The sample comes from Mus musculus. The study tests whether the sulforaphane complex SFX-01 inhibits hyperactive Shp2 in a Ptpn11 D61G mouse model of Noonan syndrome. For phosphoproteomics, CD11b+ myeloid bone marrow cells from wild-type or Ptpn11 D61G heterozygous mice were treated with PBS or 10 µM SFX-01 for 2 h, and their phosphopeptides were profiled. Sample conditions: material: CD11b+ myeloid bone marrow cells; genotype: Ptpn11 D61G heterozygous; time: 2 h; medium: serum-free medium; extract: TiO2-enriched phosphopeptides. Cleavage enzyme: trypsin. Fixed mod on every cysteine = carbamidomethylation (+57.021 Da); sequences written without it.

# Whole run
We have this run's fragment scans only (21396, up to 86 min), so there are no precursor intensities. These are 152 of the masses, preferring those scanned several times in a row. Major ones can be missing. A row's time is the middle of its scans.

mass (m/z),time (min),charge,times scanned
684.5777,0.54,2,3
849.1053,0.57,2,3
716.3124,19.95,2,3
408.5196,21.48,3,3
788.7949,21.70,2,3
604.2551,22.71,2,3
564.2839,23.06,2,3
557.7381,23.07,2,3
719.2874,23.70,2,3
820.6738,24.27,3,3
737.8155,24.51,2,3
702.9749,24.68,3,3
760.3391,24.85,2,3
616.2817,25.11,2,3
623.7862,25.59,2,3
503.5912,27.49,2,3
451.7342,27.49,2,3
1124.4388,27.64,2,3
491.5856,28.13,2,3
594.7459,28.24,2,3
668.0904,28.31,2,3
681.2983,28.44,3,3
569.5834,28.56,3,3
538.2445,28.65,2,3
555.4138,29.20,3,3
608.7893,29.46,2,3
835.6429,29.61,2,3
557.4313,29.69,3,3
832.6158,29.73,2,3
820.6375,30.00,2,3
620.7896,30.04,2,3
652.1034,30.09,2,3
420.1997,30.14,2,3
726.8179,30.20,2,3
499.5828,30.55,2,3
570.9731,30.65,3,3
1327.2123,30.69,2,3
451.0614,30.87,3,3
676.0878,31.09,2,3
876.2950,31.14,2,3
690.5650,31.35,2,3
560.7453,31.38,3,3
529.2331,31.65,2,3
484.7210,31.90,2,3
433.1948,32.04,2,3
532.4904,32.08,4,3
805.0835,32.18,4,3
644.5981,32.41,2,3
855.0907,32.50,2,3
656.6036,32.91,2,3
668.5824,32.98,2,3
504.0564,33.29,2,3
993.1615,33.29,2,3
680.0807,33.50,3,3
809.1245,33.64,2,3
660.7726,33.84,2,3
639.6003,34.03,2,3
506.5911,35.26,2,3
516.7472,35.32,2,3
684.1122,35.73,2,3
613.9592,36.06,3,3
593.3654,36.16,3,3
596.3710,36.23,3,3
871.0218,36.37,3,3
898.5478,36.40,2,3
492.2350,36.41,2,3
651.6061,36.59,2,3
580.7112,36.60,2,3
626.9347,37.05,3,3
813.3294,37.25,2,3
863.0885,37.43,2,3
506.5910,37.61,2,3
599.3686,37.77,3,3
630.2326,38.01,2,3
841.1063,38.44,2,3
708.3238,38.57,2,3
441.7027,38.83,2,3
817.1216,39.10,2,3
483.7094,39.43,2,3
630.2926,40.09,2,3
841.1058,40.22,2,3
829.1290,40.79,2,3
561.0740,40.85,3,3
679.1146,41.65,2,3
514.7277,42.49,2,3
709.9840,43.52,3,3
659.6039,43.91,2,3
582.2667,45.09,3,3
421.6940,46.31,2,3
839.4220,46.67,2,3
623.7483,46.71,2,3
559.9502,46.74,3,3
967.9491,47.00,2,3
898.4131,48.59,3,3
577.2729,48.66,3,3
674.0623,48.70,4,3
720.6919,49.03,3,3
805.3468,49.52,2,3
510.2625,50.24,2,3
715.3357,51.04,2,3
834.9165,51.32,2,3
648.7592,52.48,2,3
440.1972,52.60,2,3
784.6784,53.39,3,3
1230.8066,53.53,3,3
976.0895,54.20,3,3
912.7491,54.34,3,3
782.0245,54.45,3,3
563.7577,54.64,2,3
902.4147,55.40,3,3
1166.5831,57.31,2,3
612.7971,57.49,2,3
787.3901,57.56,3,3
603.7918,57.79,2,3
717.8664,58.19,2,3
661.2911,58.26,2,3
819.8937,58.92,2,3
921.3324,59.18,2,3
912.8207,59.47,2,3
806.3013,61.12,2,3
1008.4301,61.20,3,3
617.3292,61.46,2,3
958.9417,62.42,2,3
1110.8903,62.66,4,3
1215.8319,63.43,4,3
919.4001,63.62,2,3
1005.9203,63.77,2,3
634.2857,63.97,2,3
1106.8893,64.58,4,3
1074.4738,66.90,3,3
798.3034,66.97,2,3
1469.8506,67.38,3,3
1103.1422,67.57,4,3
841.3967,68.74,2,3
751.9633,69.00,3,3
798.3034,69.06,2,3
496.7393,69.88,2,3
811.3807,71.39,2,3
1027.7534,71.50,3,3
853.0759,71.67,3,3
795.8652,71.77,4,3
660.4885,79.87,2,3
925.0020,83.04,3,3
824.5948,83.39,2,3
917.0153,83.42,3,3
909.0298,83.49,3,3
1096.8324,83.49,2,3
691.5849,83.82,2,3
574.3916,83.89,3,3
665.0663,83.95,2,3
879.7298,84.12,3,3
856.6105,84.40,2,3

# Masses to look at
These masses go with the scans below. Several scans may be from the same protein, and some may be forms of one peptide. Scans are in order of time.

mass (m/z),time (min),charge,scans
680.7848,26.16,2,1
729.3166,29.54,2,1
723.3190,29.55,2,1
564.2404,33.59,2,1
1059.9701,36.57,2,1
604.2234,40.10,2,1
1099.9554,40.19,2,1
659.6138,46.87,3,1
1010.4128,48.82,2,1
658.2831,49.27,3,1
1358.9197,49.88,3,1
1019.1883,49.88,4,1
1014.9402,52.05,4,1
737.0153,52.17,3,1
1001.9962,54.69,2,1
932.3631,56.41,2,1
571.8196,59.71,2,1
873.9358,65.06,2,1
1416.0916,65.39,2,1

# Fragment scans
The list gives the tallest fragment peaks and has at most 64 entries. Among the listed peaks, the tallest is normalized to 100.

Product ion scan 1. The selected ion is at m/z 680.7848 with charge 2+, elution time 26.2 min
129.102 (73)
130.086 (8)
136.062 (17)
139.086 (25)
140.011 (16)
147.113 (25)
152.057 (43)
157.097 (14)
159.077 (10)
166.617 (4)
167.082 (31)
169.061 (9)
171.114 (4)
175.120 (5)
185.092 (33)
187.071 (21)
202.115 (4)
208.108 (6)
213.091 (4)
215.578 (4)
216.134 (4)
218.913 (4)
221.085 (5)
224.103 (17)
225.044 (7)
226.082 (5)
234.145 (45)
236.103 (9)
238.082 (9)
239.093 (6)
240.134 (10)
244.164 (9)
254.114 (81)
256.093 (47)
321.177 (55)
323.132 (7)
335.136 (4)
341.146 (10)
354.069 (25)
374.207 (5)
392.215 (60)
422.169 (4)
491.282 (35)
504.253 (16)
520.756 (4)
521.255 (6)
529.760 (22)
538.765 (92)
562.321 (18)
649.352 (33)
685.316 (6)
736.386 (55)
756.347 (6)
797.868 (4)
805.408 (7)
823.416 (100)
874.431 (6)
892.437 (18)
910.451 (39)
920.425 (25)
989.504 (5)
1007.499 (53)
Fragment annotation: y1-H2O = 129.102, y1-NH3 = 130.086, y1 = 147.113, int PS-CO = 157.097, a2 = 159.077, int PS-H2O = 167.082, b2-H2O = 169.061, int AV = 171.114, int PS = 185.092, b2 = 187.071, y2-H2O = 216.134, y2 = 234.145, b3-H3PO4 = 256.093, y3 = 321.177, b3 = 354.069, y4-H2O = 374.207, y4 = 392.215, y5 = 491.282, y11 2+ = 504.253, y12-H3PO4 2+ = 538.765, y6 = 562.321, y7 = 649.352, y8 = 736.386, y9-H2O = 805.408, y9 = 823.416, y10-H2O = 892.437, y10 = 910.451, y11 = 1007.499
Likeliest peptide: DAS(ph)PSSSSAVASSK
Chance of being right: 99%
From: Periphilin-1 (Pphln1, Q8K2H1)

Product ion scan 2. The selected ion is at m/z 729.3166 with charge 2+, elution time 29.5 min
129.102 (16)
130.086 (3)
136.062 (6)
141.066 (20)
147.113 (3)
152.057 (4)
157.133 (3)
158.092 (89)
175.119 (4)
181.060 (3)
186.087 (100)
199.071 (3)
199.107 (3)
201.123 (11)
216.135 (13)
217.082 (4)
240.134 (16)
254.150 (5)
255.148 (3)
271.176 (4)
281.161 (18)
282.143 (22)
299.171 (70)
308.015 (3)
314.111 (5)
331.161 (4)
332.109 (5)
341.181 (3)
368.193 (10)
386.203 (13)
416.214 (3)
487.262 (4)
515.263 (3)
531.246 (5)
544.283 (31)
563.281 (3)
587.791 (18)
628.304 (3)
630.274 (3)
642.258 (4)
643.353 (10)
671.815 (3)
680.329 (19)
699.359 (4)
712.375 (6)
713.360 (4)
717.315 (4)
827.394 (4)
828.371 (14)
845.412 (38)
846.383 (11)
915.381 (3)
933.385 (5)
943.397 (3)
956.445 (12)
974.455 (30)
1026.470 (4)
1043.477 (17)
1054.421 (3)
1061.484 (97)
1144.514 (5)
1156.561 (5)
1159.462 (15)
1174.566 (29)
Fragment annotation: y1-H2O = 129.102, y1-NH3 = 130.086, y1 = 147.113, a2 = 158.092, b2 = 186.087, int SE-H2O = 199.071, int LS = 201.123, y2-H3PO4 = 216.135, int SE = 217.082, a3 = 271.176, b3-H2O = 281.161, b3-NH3 = 282.143, b3 = 299.171, y2 = 314.111, y3-H3PO4 = 331.161, int SED = 332.109, b4-H2O = 368.193, b4 = 386.203, y4-H3PO4 = 487.262, y10-H3PO4 2+ = 531.246, y5-H3PO4 = 544.283, y11-H3PO4 2+ = 587.791, b6 = 630.274, y5 = 642.258, y6-H3PO4 = 643.353, precursor-H3PO4 2+ = 680.329, y7 = 828.371, y8-H3PO4 = 845.412, y8 = 943.397, y9-H3PO4 = 974.455, y9-H2O = 1054.421, y10-H3PO4 = 1061.484, b11 = 1144.514, y10 = 1159.462, y11-H3PO4 = 1174.566
Likeliest peptide: NALSEDSVGRDS(ph)K
Chance of being right: 99%
From: C5a anaphylatoxin chemotactic receptor 1 (C5ar1, P30993)

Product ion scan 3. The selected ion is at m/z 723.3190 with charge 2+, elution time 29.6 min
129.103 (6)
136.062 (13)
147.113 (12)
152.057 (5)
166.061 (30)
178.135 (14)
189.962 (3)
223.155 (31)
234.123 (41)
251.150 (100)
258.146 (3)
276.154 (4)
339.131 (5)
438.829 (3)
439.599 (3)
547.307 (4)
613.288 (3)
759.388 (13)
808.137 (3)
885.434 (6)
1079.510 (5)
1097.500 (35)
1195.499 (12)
Fragment annotation: y1-H2O = 129.103, y1 = 147.113, a2 = 223.155, b2 = 251.150, y2-H2O = 258.146, y2 = 276.154, y5 = 547.307, y7 = 759.388, y9-H3PO4 = 885.434, y11-H3PO4 = 1097.500
Likeliest peptide: LHPDGS(ph)PDTAVEK
Chance of being right: 99%
From: Treslin (Ticrr, Q8BQ33)

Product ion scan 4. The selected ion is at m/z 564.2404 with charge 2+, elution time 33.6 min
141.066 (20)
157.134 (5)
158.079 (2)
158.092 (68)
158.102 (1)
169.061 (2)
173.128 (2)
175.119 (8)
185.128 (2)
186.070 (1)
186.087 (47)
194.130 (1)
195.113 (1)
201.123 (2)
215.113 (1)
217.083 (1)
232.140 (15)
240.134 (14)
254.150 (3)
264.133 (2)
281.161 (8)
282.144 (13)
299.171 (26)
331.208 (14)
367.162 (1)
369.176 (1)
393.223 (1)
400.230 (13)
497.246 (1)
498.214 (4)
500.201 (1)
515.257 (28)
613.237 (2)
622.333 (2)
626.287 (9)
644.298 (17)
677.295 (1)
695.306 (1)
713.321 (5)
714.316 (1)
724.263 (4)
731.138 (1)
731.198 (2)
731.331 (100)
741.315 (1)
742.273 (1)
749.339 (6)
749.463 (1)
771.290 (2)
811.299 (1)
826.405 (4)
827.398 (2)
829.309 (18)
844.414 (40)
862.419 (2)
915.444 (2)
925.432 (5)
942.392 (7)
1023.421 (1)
Against scan 2, this peptide measures about 330.15 Da lighter. Shared peaks include that scan's b2 and b3. Moved by the same mass: that scan's y8 to 613.237 (y5 here), y10 to 829.309 (y7 here).
Fragment annotation: int AL-CO = 157.134, a2 = 158.092, b2-NH3 = 169.061, int LS-CO = 173.128, y1 = 175.119, int AL = 185.128, b2 = 186.087, int LS = 201.123, y2-NH3 = 215.113, int SE = 217.083, y2 = 232.140, b3-H2O = 281.161, b3-NH3 = 282.144, b3 = 299.171, y3 = 331.208, b4-NH3 = 369.176, y4-H3PO4 = 400.230, precursor-H3PO4 2+ = 515.257, y5 = 613.237, y6-H3PO4 = 644.298, y6-H2O = 724.263, y7-H3PO4 = 731.331, y6 = 742.273, y7-H2O = 811.299, y7 = 829.309, y8-H3PO4 = 844.414, y9-H3PO4 = 915.444, y8 = 942.392
Likeliest peptide: NALSEDS(ph)VGR
Chance of being right: 99%
From: C5a anaphylatoxin chemotactic receptor 1 (C5ar1, P30993)

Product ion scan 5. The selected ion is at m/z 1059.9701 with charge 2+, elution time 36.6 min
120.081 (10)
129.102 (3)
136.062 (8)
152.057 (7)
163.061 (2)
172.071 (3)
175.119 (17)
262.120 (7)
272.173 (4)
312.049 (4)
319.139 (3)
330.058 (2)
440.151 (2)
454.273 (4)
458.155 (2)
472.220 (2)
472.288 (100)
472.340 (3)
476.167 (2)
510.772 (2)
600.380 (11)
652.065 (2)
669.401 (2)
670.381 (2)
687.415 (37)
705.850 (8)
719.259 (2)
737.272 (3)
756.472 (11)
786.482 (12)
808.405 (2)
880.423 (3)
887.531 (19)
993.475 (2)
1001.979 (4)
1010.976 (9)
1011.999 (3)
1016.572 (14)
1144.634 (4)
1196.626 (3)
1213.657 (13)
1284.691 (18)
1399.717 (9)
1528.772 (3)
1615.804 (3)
Fragment annotation: imm F = 120.081, int NG = 172.071, y1 = 175.119, b2 = 262.120, b3 = 319.139, y4-H2O = 454.273, y4 = 472.288, y5 = 600.380, y6-H2O = 669.401, y6-NH3 = 670.381, y6 = 687.415, b7-H2O = 719.259, b7 = 737.272, y7 = 786.482, y15-H3PO4 2+ = 808.405, y17-H3PO4 2+ = 880.423, y8 = 887.531, precursor-H3PO4 2+ = 1010.976, y9 = 1016.572, y10 = 1144.634, y11-H3PO4 = 1213.657, y12-H3PO4 = 1284.691, y13-H3PO4 = 1399.717, y14-H3PO4 = 1528.772, y15-H3PO4 = 1615.804
Likeliest peptide: FNGSSEDAS(ph)QETVSKPSLR
Chance of being right: 99%
From: DNA replication licensing factor MCM6 (Mcm6, P97311)

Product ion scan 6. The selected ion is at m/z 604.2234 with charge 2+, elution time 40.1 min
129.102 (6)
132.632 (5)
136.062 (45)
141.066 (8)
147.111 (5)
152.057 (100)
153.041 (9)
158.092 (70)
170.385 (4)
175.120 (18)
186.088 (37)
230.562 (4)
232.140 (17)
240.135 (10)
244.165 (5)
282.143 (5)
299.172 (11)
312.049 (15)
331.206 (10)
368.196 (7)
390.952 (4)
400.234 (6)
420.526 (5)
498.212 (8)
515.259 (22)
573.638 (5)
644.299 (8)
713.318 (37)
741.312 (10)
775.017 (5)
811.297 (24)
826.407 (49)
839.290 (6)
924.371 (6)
Relative to scan 4, the neutral mass is about 79.97 Da heavier. The peaks in common include that scan's b2, b3, y1, y2 and y3.
Fragment annotation: a2 = 158.092, y1 = 175.120, b2 = 186.088, y2 = 232.140, b3-NH3 = 282.143, b3 = 299.172, y3 = 331.206, b4-H3PO4 = 368.196, y4-H3PO4 = 400.234, y4 = 498.212, y5-H3PO4 = 515.259, y6-H3PO4 = 644.299, y7-H3PO4 = 811.297, y8-H3PO4 = 924.371
Likeliest peptide: NALS(ph)EDS(ph)VGR
Chance of being right: 99%
From: C5a anaphylatoxin chemotactic receptor 1 (C5ar1, P30993)

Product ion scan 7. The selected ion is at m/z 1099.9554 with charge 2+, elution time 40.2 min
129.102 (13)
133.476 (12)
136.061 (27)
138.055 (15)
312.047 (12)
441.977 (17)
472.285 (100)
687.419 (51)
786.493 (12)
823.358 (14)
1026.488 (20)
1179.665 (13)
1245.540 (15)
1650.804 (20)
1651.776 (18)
Fragment annotation: y4 = 472.285, y6 = 687.419, y7 = 786.493
Likeliest peptide: FNGS(ph)SEDAS(ph)QETVSKPSLR
Chance of being right: 20%
Close rivals: FNGSS(ph)EDAS(ph)QETVSKPSLR 15%; FNGS(ph)S(ph)EDASQETVSKPSLR 15%; something else 50%
From: DNA replication licensing factor MCM6 (Mcm6, P97311), if the peptide is right

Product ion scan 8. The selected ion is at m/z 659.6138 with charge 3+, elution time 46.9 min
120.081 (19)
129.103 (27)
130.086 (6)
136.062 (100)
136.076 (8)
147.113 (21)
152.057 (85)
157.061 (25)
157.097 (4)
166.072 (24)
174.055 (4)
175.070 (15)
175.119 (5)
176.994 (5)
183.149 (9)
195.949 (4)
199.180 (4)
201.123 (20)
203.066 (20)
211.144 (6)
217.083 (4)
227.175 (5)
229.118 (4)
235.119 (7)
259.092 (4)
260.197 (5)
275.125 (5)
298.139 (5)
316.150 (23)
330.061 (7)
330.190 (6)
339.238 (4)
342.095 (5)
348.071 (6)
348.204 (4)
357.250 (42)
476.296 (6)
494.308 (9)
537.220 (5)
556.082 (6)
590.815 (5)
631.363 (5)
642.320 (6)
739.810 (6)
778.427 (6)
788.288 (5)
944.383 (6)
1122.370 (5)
Fragment annotation: imm F = 120.081, y1-H2O = 129.103, y1-NH3 = 130.086, y1 = 147.113, a2 = 175.070, b2 = 203.066, y2 = 260.197, b3-H2O = 298.139, b3 = 316.150, y3-H2O = 339.238, int HPL = 348.204, y3 = 357.250, y4-H2O = 476.296, y4 = 494.308, int DFHH = 537.220, y5 = 631.363
Likeliest peptide: SDILS(ph)DEDEDFHHPLK
Chance of being right: 99%
From: Rho guanine nucleotide exchange factor TIAM2 (Tiam2, Q6ZPF3)

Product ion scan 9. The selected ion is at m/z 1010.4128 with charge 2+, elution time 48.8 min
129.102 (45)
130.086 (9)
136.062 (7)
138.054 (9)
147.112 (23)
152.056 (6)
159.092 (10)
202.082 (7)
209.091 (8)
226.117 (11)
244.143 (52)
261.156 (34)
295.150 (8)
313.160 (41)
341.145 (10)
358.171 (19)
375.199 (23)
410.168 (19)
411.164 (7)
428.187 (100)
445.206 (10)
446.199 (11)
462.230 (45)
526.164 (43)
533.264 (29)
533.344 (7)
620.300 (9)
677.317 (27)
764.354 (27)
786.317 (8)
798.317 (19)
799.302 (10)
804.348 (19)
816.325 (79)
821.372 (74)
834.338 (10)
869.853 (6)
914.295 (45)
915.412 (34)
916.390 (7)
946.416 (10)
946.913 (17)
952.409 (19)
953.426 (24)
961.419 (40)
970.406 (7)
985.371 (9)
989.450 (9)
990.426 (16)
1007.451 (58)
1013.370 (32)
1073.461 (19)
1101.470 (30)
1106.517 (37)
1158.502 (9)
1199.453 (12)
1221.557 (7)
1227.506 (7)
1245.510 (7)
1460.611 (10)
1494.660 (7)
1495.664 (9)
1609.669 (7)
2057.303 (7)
Fragment annotation: y1-H2O = 129.102, y1-NH3 = 130.086, y1 = 147.112, imm W = 159.092, int SN = 202.082, b2 = 244.143, y2 = 261.156, b3-H3PO4 = 313.160, y3-NH3 = 358.171, y3 = 375.199, b4-H3PO4 = 428.187, y4-NH3 = 445.206, y4 = 462.230, b4 = 526.164, y5 = 533.264, y6 = 620.300, y7 = 677.317, y8 = 764.354, y9-NH3 = 804.348, b7-H3PO4 = 816.325, y9 = 821.372, b7 = 914.295, precursor-H3PO4 2+ = 961.419, a8 = 985.371, y10-H2O = 989.450, y10-NH3 = 990.426, y10 = 1007.451, b8 = 1013.370, b9-H3PO4 = 1101.470, y11 = 1106.517, b10-H3PO4 = 1158.502, b9 = 1199.453, y12 = 1221.557, b11-H3PO4 = 1245.510, b14-H3PO4 = 1460.611, y14 = 1494.660, y14 iso1 = 1495.664, y15 = 1609.669
Likeliest peptide: RSS(ph)DSWDVWGSGSASNNK
Chance of being right: 55%
Close rivals: RS(ph)SDSWDVWGSGSASNNK 45%
From: ADP-ribosylation factor GTPase-activating protein 1 (Arfgap1, Q9EPJ9)

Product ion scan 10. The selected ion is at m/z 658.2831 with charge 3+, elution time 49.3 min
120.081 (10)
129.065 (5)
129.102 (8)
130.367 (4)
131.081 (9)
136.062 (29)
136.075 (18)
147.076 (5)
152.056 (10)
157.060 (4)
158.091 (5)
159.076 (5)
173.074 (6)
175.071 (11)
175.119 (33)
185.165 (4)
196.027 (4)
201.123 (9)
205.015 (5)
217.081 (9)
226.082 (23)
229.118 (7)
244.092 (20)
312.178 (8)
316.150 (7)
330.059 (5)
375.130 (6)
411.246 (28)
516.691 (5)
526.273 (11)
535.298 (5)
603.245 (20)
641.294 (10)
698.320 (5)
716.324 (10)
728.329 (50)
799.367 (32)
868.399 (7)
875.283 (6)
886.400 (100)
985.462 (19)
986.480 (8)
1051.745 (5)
Fragment annotation: int SA-CO = 131.081, a2 = 147.076, b2-H2O = 157.060, y1-NH3 = 158.091, int SA = 159.076, b2 = 175.071, y1 = 175.119, int SI = 201.123, int ID = 229.118, b3-H3PO4 = 244.092, y2 = 312.178, int SID = 316.150, b4-H3PO4 = 375.130, y3 = 411.246, y4 = 526.273, y5 = 641.294, y6 = 728.329, y7 = 799.367, b8 = 875.283, y8 = 886.400, y9 = 985.462
Likeliest peptide: SSS(ph)MSSIDLVSASDDVHR
Chance of being right: 35%
Close rivals: SSSMSS(ph)IDLVSASDDVHR 25%; SSSMS(ph)SIDLVSASDDVHR 20%; SS(ph)SMSSIDLVSASDDVHR 10%
From: Ceramide transfer protein (Cert1, Q9EQG9)

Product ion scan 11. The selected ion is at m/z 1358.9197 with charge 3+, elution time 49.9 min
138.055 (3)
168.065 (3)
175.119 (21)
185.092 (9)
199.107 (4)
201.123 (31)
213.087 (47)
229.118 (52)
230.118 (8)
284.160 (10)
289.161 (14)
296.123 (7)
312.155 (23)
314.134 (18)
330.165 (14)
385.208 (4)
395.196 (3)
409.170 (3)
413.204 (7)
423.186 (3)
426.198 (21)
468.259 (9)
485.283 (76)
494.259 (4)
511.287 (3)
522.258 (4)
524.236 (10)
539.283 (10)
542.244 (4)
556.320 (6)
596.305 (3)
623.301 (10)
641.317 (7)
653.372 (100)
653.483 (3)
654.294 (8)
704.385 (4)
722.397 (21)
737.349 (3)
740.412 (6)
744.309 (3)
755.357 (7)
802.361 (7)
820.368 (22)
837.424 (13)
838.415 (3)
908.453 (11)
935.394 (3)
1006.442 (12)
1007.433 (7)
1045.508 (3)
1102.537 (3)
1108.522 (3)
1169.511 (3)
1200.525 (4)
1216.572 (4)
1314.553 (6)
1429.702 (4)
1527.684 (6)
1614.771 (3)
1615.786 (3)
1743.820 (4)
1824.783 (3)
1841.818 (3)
Fragment annotation: y1 = 175.119, int PD-CO = 185.092, int TP = 199.107, a2 = 201.123, int PD = 213.087, b2 = 229.118, y2 = 289.161, int TPD-H2O = 296.123, b3-H2O = 312.155, int TPD = 314.134, b3 = 330.165, int TPDV = 413.204, int PDVN = 426.198, y4-NH3 = 468.259, y4 = 485.283, b5-H2O = 524.236, y5-NH3 = 539.283, b5 = 542.244, y5 = 556.320, b6-H2O = 623.301, b6 = 641.317, y6 = 653.372, y7-H3PO4 = 722.397, b7-H2O = 737.349, b7 = 755.357, y7-H2O = 802.361, y7 = 820.368, y8-H3PO4 = 837.424, y9-H3PO4 = 908.453, y8 = 935.394, y9 = 1006.442, y10-H3PO4 = 1045.508, y11-H3PO4 = 1102.537, y11 = 1200.525, y12-H3PO4 = 1216.572, y12 = 1314.553, y15-H3PO4 = 1429.702, y15 = 1527.684, y17-H3PO4 = 1614.771, y17-H3PO4 iso1 = 1615.786, y18-H3PO4 = 1743.820, y18-NH3 = 1824.783, y18 = 1841.818
Likeliest peptide: VETPDVNLDQEEEIQM(ox)ETDEGQGGVNGHADS(ph)PAPVNR as its M+2 isotope
Chance of being right: 98%
From: DNA replication licensing factor MCM6 (Mcm6, P97311)

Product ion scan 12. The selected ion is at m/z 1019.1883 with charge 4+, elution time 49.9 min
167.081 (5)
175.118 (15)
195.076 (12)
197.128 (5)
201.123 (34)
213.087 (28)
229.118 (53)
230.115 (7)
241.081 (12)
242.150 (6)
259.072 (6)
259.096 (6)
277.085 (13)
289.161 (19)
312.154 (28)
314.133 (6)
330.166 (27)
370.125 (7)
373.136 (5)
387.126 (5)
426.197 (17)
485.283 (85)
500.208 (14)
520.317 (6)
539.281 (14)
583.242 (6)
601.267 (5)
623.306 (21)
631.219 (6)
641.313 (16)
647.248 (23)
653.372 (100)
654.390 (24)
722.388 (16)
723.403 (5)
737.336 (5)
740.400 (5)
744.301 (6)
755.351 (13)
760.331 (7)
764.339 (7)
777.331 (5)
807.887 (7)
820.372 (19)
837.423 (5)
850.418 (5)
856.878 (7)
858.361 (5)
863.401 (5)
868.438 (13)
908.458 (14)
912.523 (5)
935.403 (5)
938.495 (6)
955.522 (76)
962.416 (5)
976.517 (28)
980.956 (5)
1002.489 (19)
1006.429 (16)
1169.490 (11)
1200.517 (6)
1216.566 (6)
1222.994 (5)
Fragment annotation: y1 = 175.118, int PV = 197.128, a2 = 201.123, int PD = 213.087, b2 = 229.118, int IQ = 242.150, int M(ox)E-H2O = 259.072, int M(ox)E = 277.085, y2 = 289.161, b3-H2O = 312.154, int TPD = 314.133, b3 = 330.166, int DQE = 373.136, int PDVN = 426.197, y4 = 485.283, int PDVNL = 539.281, b6-H2O = 623.306, b6 = 641.313, y6 = 653.372, y7-H3PO4 = 722.388, b7 = 755.351, y15 2+ = 764.339, y17-H3PO4 2+ = 807.887, y7 = 820.372, y8-H3PO4 = 837.423, y17 2+ = 856.878, b8 = 868.438, y9-H3PO4 = 908.458, y8 = 935.403, y9 = 1006.429, y11 = 1200.517, y23-NH3 2+ = 1222.994
Likeliest peptide: VETPDVNLDQEEEIQM(ox)ETDEGQGGVNGHADS(ph)PAPVNR as its M+1 isotope
Chance of being right: 90%
From: DNA replication licensing factor MCM6 (Mcm6, P97311)

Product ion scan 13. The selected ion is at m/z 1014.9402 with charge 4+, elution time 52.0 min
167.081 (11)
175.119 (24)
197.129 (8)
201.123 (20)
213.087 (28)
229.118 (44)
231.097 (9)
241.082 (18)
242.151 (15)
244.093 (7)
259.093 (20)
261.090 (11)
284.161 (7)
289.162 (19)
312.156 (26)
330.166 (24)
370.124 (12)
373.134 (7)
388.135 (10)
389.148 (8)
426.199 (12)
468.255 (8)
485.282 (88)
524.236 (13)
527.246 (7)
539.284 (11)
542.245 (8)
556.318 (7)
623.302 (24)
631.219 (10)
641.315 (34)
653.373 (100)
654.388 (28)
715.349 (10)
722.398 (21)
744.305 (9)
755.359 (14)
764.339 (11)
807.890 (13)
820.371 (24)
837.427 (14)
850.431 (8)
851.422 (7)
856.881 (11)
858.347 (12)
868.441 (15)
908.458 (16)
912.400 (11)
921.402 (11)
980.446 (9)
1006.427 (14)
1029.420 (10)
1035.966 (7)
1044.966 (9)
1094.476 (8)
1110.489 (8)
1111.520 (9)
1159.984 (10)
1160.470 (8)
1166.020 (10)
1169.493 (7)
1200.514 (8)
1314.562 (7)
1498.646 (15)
Fragment annotation: y1 = 175.119, int PV = 197.129, a2 = 201.123, int PD = 213.087, b2 = 229.118, int ET = 231.097, int EE-H2O = 241.082, int IQ = 242.151, int DQ = 244.093, int EE = 259.093, int ME = 261.090, y2 = 289.162, b3-H2O = 312.156, b3 = 330.166, int EEE-H2O = 370.124, int DQE = 373.134, int EEE = 388.135, int QME = 389.148, int PDVN = 426.199, y4-NH3 = 468.255, y4 = 485.282, b5-H2O = 524.236, int PDVNL = 539.284, b5 = 542.245, y5 = 556.318, b6-H2O = 623.302, b6 = 641.315, y6 = 653.373, y15-H3PO4 2+ = 715.349, y7-H3PO4 = 722.398, b7 = 755.359, y15 2+ = 764.339, y17-H3PO4 2+ = 807.890, y7 = 820.371, y8-H3PO4 = 837.427, b8-H2O = 850.431, b8-NH3 = 851.422, y17 2+ = 856.881, b8 = 868.441, y9-H3PO4 = 908.458, y18-H2O 2+ = 912.400, y18 2+ = 921.402, y20-H3PO4 2+ = 980.446, y9 = 1006.427, y21-H3PO4 2+ = 1044.966, y22-H3PO4 2+ = 1110.489, b10 = 1111.520, y11 = 1200.514, y12 = 1314.562, b13 = 1498.646
Likeliest peptide: VETPDVNLDQEEEIQMETDEGQGGVNGHADS(ph)PAPVNR
Chance of being right: 99%
From: DNA replication licensing factor MCM6 (Mcm6, P97311)

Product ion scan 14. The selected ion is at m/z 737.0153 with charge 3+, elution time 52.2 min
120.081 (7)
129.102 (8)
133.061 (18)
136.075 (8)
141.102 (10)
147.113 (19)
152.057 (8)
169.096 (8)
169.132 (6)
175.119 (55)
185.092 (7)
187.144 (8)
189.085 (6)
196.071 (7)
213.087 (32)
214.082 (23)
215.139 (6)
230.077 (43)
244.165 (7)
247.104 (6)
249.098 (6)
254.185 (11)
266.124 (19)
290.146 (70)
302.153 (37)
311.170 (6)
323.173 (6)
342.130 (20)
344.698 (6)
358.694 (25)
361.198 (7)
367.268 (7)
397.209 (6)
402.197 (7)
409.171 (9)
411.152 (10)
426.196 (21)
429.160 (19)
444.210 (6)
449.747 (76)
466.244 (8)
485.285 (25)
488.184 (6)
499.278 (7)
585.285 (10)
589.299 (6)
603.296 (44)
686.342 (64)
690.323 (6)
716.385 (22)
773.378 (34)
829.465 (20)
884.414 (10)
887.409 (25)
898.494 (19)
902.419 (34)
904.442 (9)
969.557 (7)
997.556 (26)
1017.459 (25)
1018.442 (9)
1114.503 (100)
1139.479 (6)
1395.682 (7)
Fragment annotation: int PA-CO = 141.102, int PA = 169.096, y1 = 175.119, int SP = 185.092, int PD = 213.087, b2-NH3 = 249.098, b2 = 266.124, y2 = 290.146, b5 2+ = 302.153, int PDE = 342.130, b6 2+ = 358.694, b3-H2O = 361.198, int PALD = 397.209, int PDES = 429.160, b8-H3PO4 2+ = 449.747, b4 = 466.244, b9-H3PO4 2+ = 499.278, b5-H2O = 585.285, y5 = 589.299, b5 = 603.296, y6 = 686.342, b6 = 716.385, y7 = 773.378, b7 = 829.465, y8-H2O = 884.414, b8-H3PO4 = 898.494, y8 = 902.419, b9-H3PO4 = 997.556, y9 = 1017.459, y10 = 1114.503, y13-H3PO4 = 1395.682
Likeliest peptide: HQLSHLLS(ph)VPDESPALDDR
Chance of being right: 99%
From: Mitogen-activated protein kinase kinase kinase 15 (Map3k15, A2AQW0)

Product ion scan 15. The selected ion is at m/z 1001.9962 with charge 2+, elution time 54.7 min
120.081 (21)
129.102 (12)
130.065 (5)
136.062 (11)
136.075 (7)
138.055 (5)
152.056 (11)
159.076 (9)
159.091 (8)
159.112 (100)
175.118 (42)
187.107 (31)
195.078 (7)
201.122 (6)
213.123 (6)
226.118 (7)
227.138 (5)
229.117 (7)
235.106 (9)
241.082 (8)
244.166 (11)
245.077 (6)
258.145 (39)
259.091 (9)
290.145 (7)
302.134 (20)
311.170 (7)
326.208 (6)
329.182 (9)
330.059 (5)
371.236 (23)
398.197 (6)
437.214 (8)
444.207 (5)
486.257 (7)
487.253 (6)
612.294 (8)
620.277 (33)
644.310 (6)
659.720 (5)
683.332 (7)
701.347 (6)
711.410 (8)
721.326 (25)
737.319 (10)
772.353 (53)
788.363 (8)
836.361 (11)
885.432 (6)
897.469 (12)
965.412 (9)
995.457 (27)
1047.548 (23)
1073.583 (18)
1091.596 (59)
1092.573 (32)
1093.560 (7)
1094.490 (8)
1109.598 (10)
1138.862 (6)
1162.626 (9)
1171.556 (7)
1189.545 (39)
Fragment annotation: b2 = 159.076, y1 = 175.118, b3 = 258.145, int SGLA = 329.182, b5 = 486.257, b7-H2O = 612.294, y7-H3PO4 = 711.410, y6-NH3 = 721.326, y9-H3PO4 = 897.469, y9 = 995.457, b12-H2O = 1047.548, y11-H3PO4 = 1091.596, y12-H3PO4 = 1162.626, y11-H2O = 1171.556, y11 = 1189.545
Likeliest peptide: SAVLDSGLAPPGEAVTS(ph)PVR
Chance of being right: 80%
Close rivals: SAVLDSGLAPPGEAVT(ph)SPVR 10%
From: MICAL-like protein 2 (Micall2, Q3TN34)

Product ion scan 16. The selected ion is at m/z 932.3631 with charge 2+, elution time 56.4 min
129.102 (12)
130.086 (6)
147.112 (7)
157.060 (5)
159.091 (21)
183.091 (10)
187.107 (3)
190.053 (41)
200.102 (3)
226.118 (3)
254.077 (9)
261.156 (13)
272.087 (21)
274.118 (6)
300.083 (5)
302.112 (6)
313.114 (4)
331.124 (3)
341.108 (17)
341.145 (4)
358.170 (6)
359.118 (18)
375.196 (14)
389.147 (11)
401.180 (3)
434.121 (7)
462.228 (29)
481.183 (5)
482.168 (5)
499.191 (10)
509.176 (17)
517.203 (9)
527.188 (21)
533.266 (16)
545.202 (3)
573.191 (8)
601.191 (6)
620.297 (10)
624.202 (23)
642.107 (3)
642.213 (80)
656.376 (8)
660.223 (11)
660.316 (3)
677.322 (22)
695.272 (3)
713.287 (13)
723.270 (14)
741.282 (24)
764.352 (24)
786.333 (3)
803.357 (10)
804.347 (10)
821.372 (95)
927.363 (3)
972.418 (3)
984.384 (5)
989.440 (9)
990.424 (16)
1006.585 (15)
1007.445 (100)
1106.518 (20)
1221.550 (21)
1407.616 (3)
Fragment annotation: y1-H2O = 129.102, y1-NH3 = 130.086, y1 = 147.112, b2-H3PO4 = 157.060, imm W = 159.091, y2 = 261.156, b3-H3PO4 = 272.087, int SW = 274.118, int WD = 302.112, y3-NH3 = 358.170, b4-H3PO4 = 359.118, y3 = 375.196, int DSW = 389.147, int WDV = 401.180, y4 = 462.228, y5 = 533.266, b5-H3PO4 = 545.202, y6 = 620.297, b6-H3PO4 = 660.223, y7 = 677.322, y8 = 764.352, y9-H2O = 803.357, y9-NH3 = 804.347, y9 = 821.372, y10-H2O = 989.440, y10-NH3 = 990.424, y10 = 1007.445, y11 = 1106.518, y12 = 1221.550, y13 = 1407.616
Likeliest peptide: SS(ph)DSWDVWGSGSASNNK
Chance of being right: 65%
Close rivals: SSDS(ph)WDVWGSGSASNNK 20%; S(ph)SDSWDVWGSGSASNNK 10%
From: ADP-ribosylation factor GTPase-activating protein 1 (Arfgap1, Q9EPJ9)

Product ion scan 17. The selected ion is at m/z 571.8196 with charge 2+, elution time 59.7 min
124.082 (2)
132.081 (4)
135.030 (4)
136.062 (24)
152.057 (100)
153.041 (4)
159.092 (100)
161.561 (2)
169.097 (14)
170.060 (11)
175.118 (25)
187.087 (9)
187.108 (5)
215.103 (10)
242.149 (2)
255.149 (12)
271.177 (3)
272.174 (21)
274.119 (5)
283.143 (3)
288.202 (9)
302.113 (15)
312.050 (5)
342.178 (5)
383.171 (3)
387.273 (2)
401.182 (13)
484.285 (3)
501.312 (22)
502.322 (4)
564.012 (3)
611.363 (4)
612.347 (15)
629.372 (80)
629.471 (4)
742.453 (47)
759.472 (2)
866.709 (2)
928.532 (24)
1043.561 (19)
Fragment annotation: no ion series assigned
Likeliest peptide: no reliable match

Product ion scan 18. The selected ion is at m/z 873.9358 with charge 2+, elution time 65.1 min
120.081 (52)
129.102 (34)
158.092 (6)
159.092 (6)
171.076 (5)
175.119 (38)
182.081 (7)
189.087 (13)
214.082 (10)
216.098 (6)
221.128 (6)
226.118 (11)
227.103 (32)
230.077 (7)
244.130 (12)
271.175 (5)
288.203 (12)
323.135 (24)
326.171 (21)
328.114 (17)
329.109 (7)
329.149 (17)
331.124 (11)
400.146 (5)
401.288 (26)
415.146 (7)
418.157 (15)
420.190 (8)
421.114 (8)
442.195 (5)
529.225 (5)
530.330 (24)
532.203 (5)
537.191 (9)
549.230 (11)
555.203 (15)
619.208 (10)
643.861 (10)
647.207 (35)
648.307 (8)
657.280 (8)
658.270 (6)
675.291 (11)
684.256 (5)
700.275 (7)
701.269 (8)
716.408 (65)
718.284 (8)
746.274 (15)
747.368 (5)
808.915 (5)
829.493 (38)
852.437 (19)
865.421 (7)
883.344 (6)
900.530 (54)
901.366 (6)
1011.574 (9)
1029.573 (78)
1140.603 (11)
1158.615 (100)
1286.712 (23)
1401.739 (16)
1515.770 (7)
Fragment annotation: no ion series assigned
Likeliest peptide: no peptide assigned

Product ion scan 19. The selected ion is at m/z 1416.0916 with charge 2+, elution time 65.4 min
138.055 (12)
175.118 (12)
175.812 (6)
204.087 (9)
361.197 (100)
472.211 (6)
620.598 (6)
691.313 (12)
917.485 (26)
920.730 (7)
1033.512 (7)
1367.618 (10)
Fragment annotation: y1 = 175.118, y2 = 361.197, y5 = 691.313, y7 = 917.485
Likeliest peptide: KEEENVDS(ph)DDEGELQDLLSQDWR as its M+2 isotope
Chance of being right: 60%
Close rivals: something else 40%
From: Zinc finger protein 830 (Znf830, Q8R1N0), if the peptide is right

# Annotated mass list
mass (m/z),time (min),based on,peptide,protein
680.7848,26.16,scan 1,DAS(ph)PSSSSAVASSK,Pphln1
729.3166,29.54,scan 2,NALSEDSVGRDS(ph)K,C5ar1
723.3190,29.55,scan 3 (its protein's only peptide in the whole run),LHPDGS(ph)PDTAVEK,Ticrr (rests on one peptide)
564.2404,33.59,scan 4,NALSEDS(ph)VGR,C5ar1
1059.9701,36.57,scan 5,FNGSSEDAS(ph)QETVSKPSLR,Mcm6
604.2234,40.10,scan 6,NALS(ph)EDS(ph)VGR,C5ar1
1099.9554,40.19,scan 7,FNGS(ph)SEDAS(ph)QETVSKPSLR (only a guess),"Mcm6, if the peptide is right"
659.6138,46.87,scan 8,SDILS(ph)DEDEDFHHPLK,Tiam2
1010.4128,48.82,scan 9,RSS(ph)DSWDVWGSGSASNNK (site uncertain),Arfgap1
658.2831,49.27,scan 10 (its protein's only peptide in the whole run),SSS(ph)MSSIDLVSASDDVHR (site uncertain),Cert1 (rests on one peptide)
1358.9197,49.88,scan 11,VETPDVNLDQEEEIQM(ox)ETDEGQGGVNGHADS(ph)PAPVNR as its M+2 isotope,Mcm6
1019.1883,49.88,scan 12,VETPDVNLDQEEEIQM(ox)ETDEGQGGVNGHADS(ph)PAPVNR as its M+1 isotope,Mcm6
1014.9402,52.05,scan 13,VETPDVNLDQEEEIQMETDEGQGGVNGHADS(ph)PAPVNR,Mcm6
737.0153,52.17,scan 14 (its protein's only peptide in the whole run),HQLSHLLS(ph)VPDESPALDDR,Map3k15 (rests on one peptide)
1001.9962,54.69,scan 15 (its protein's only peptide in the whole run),SAVLDSGLAPPGEAVTS(ph)PVR (site uncertain),Micall2 (rests on one peptide)
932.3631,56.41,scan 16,SS(ph)DSWDVWGSGSASNNK (site uncertain),Arfgap1
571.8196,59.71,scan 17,not assigned,-
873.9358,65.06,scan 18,not assigned,-
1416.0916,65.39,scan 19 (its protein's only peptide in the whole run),KEEENVDS(ph)DDEGELQDLLSQDWR as its M+2 isotope (uncertain),"Znf830, if the peptide is right (rests on one peptide)"

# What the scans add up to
- Scans 2, 4 and 6: 2 peptides of C5a anaphylatoxin chemotactic receptor 1 (C5ar1, P30993). These scans cover residues 322-334 of its 351 residues.
- Scans 5, 11, 12 and 13: 2 peptides of DNA replication licensing factor MCM6 (Mcm6, P97311). These scans cover residues 659-714 of its 821 residues. Scan 7 may belong here too.
- Scans 9 and 16: 2 peptides of ADP-ribosylation factor GTPase-activating protein 1 (Arfgap1, Q9EPJ9). These scans cover residues 358-375 of its 414 residues.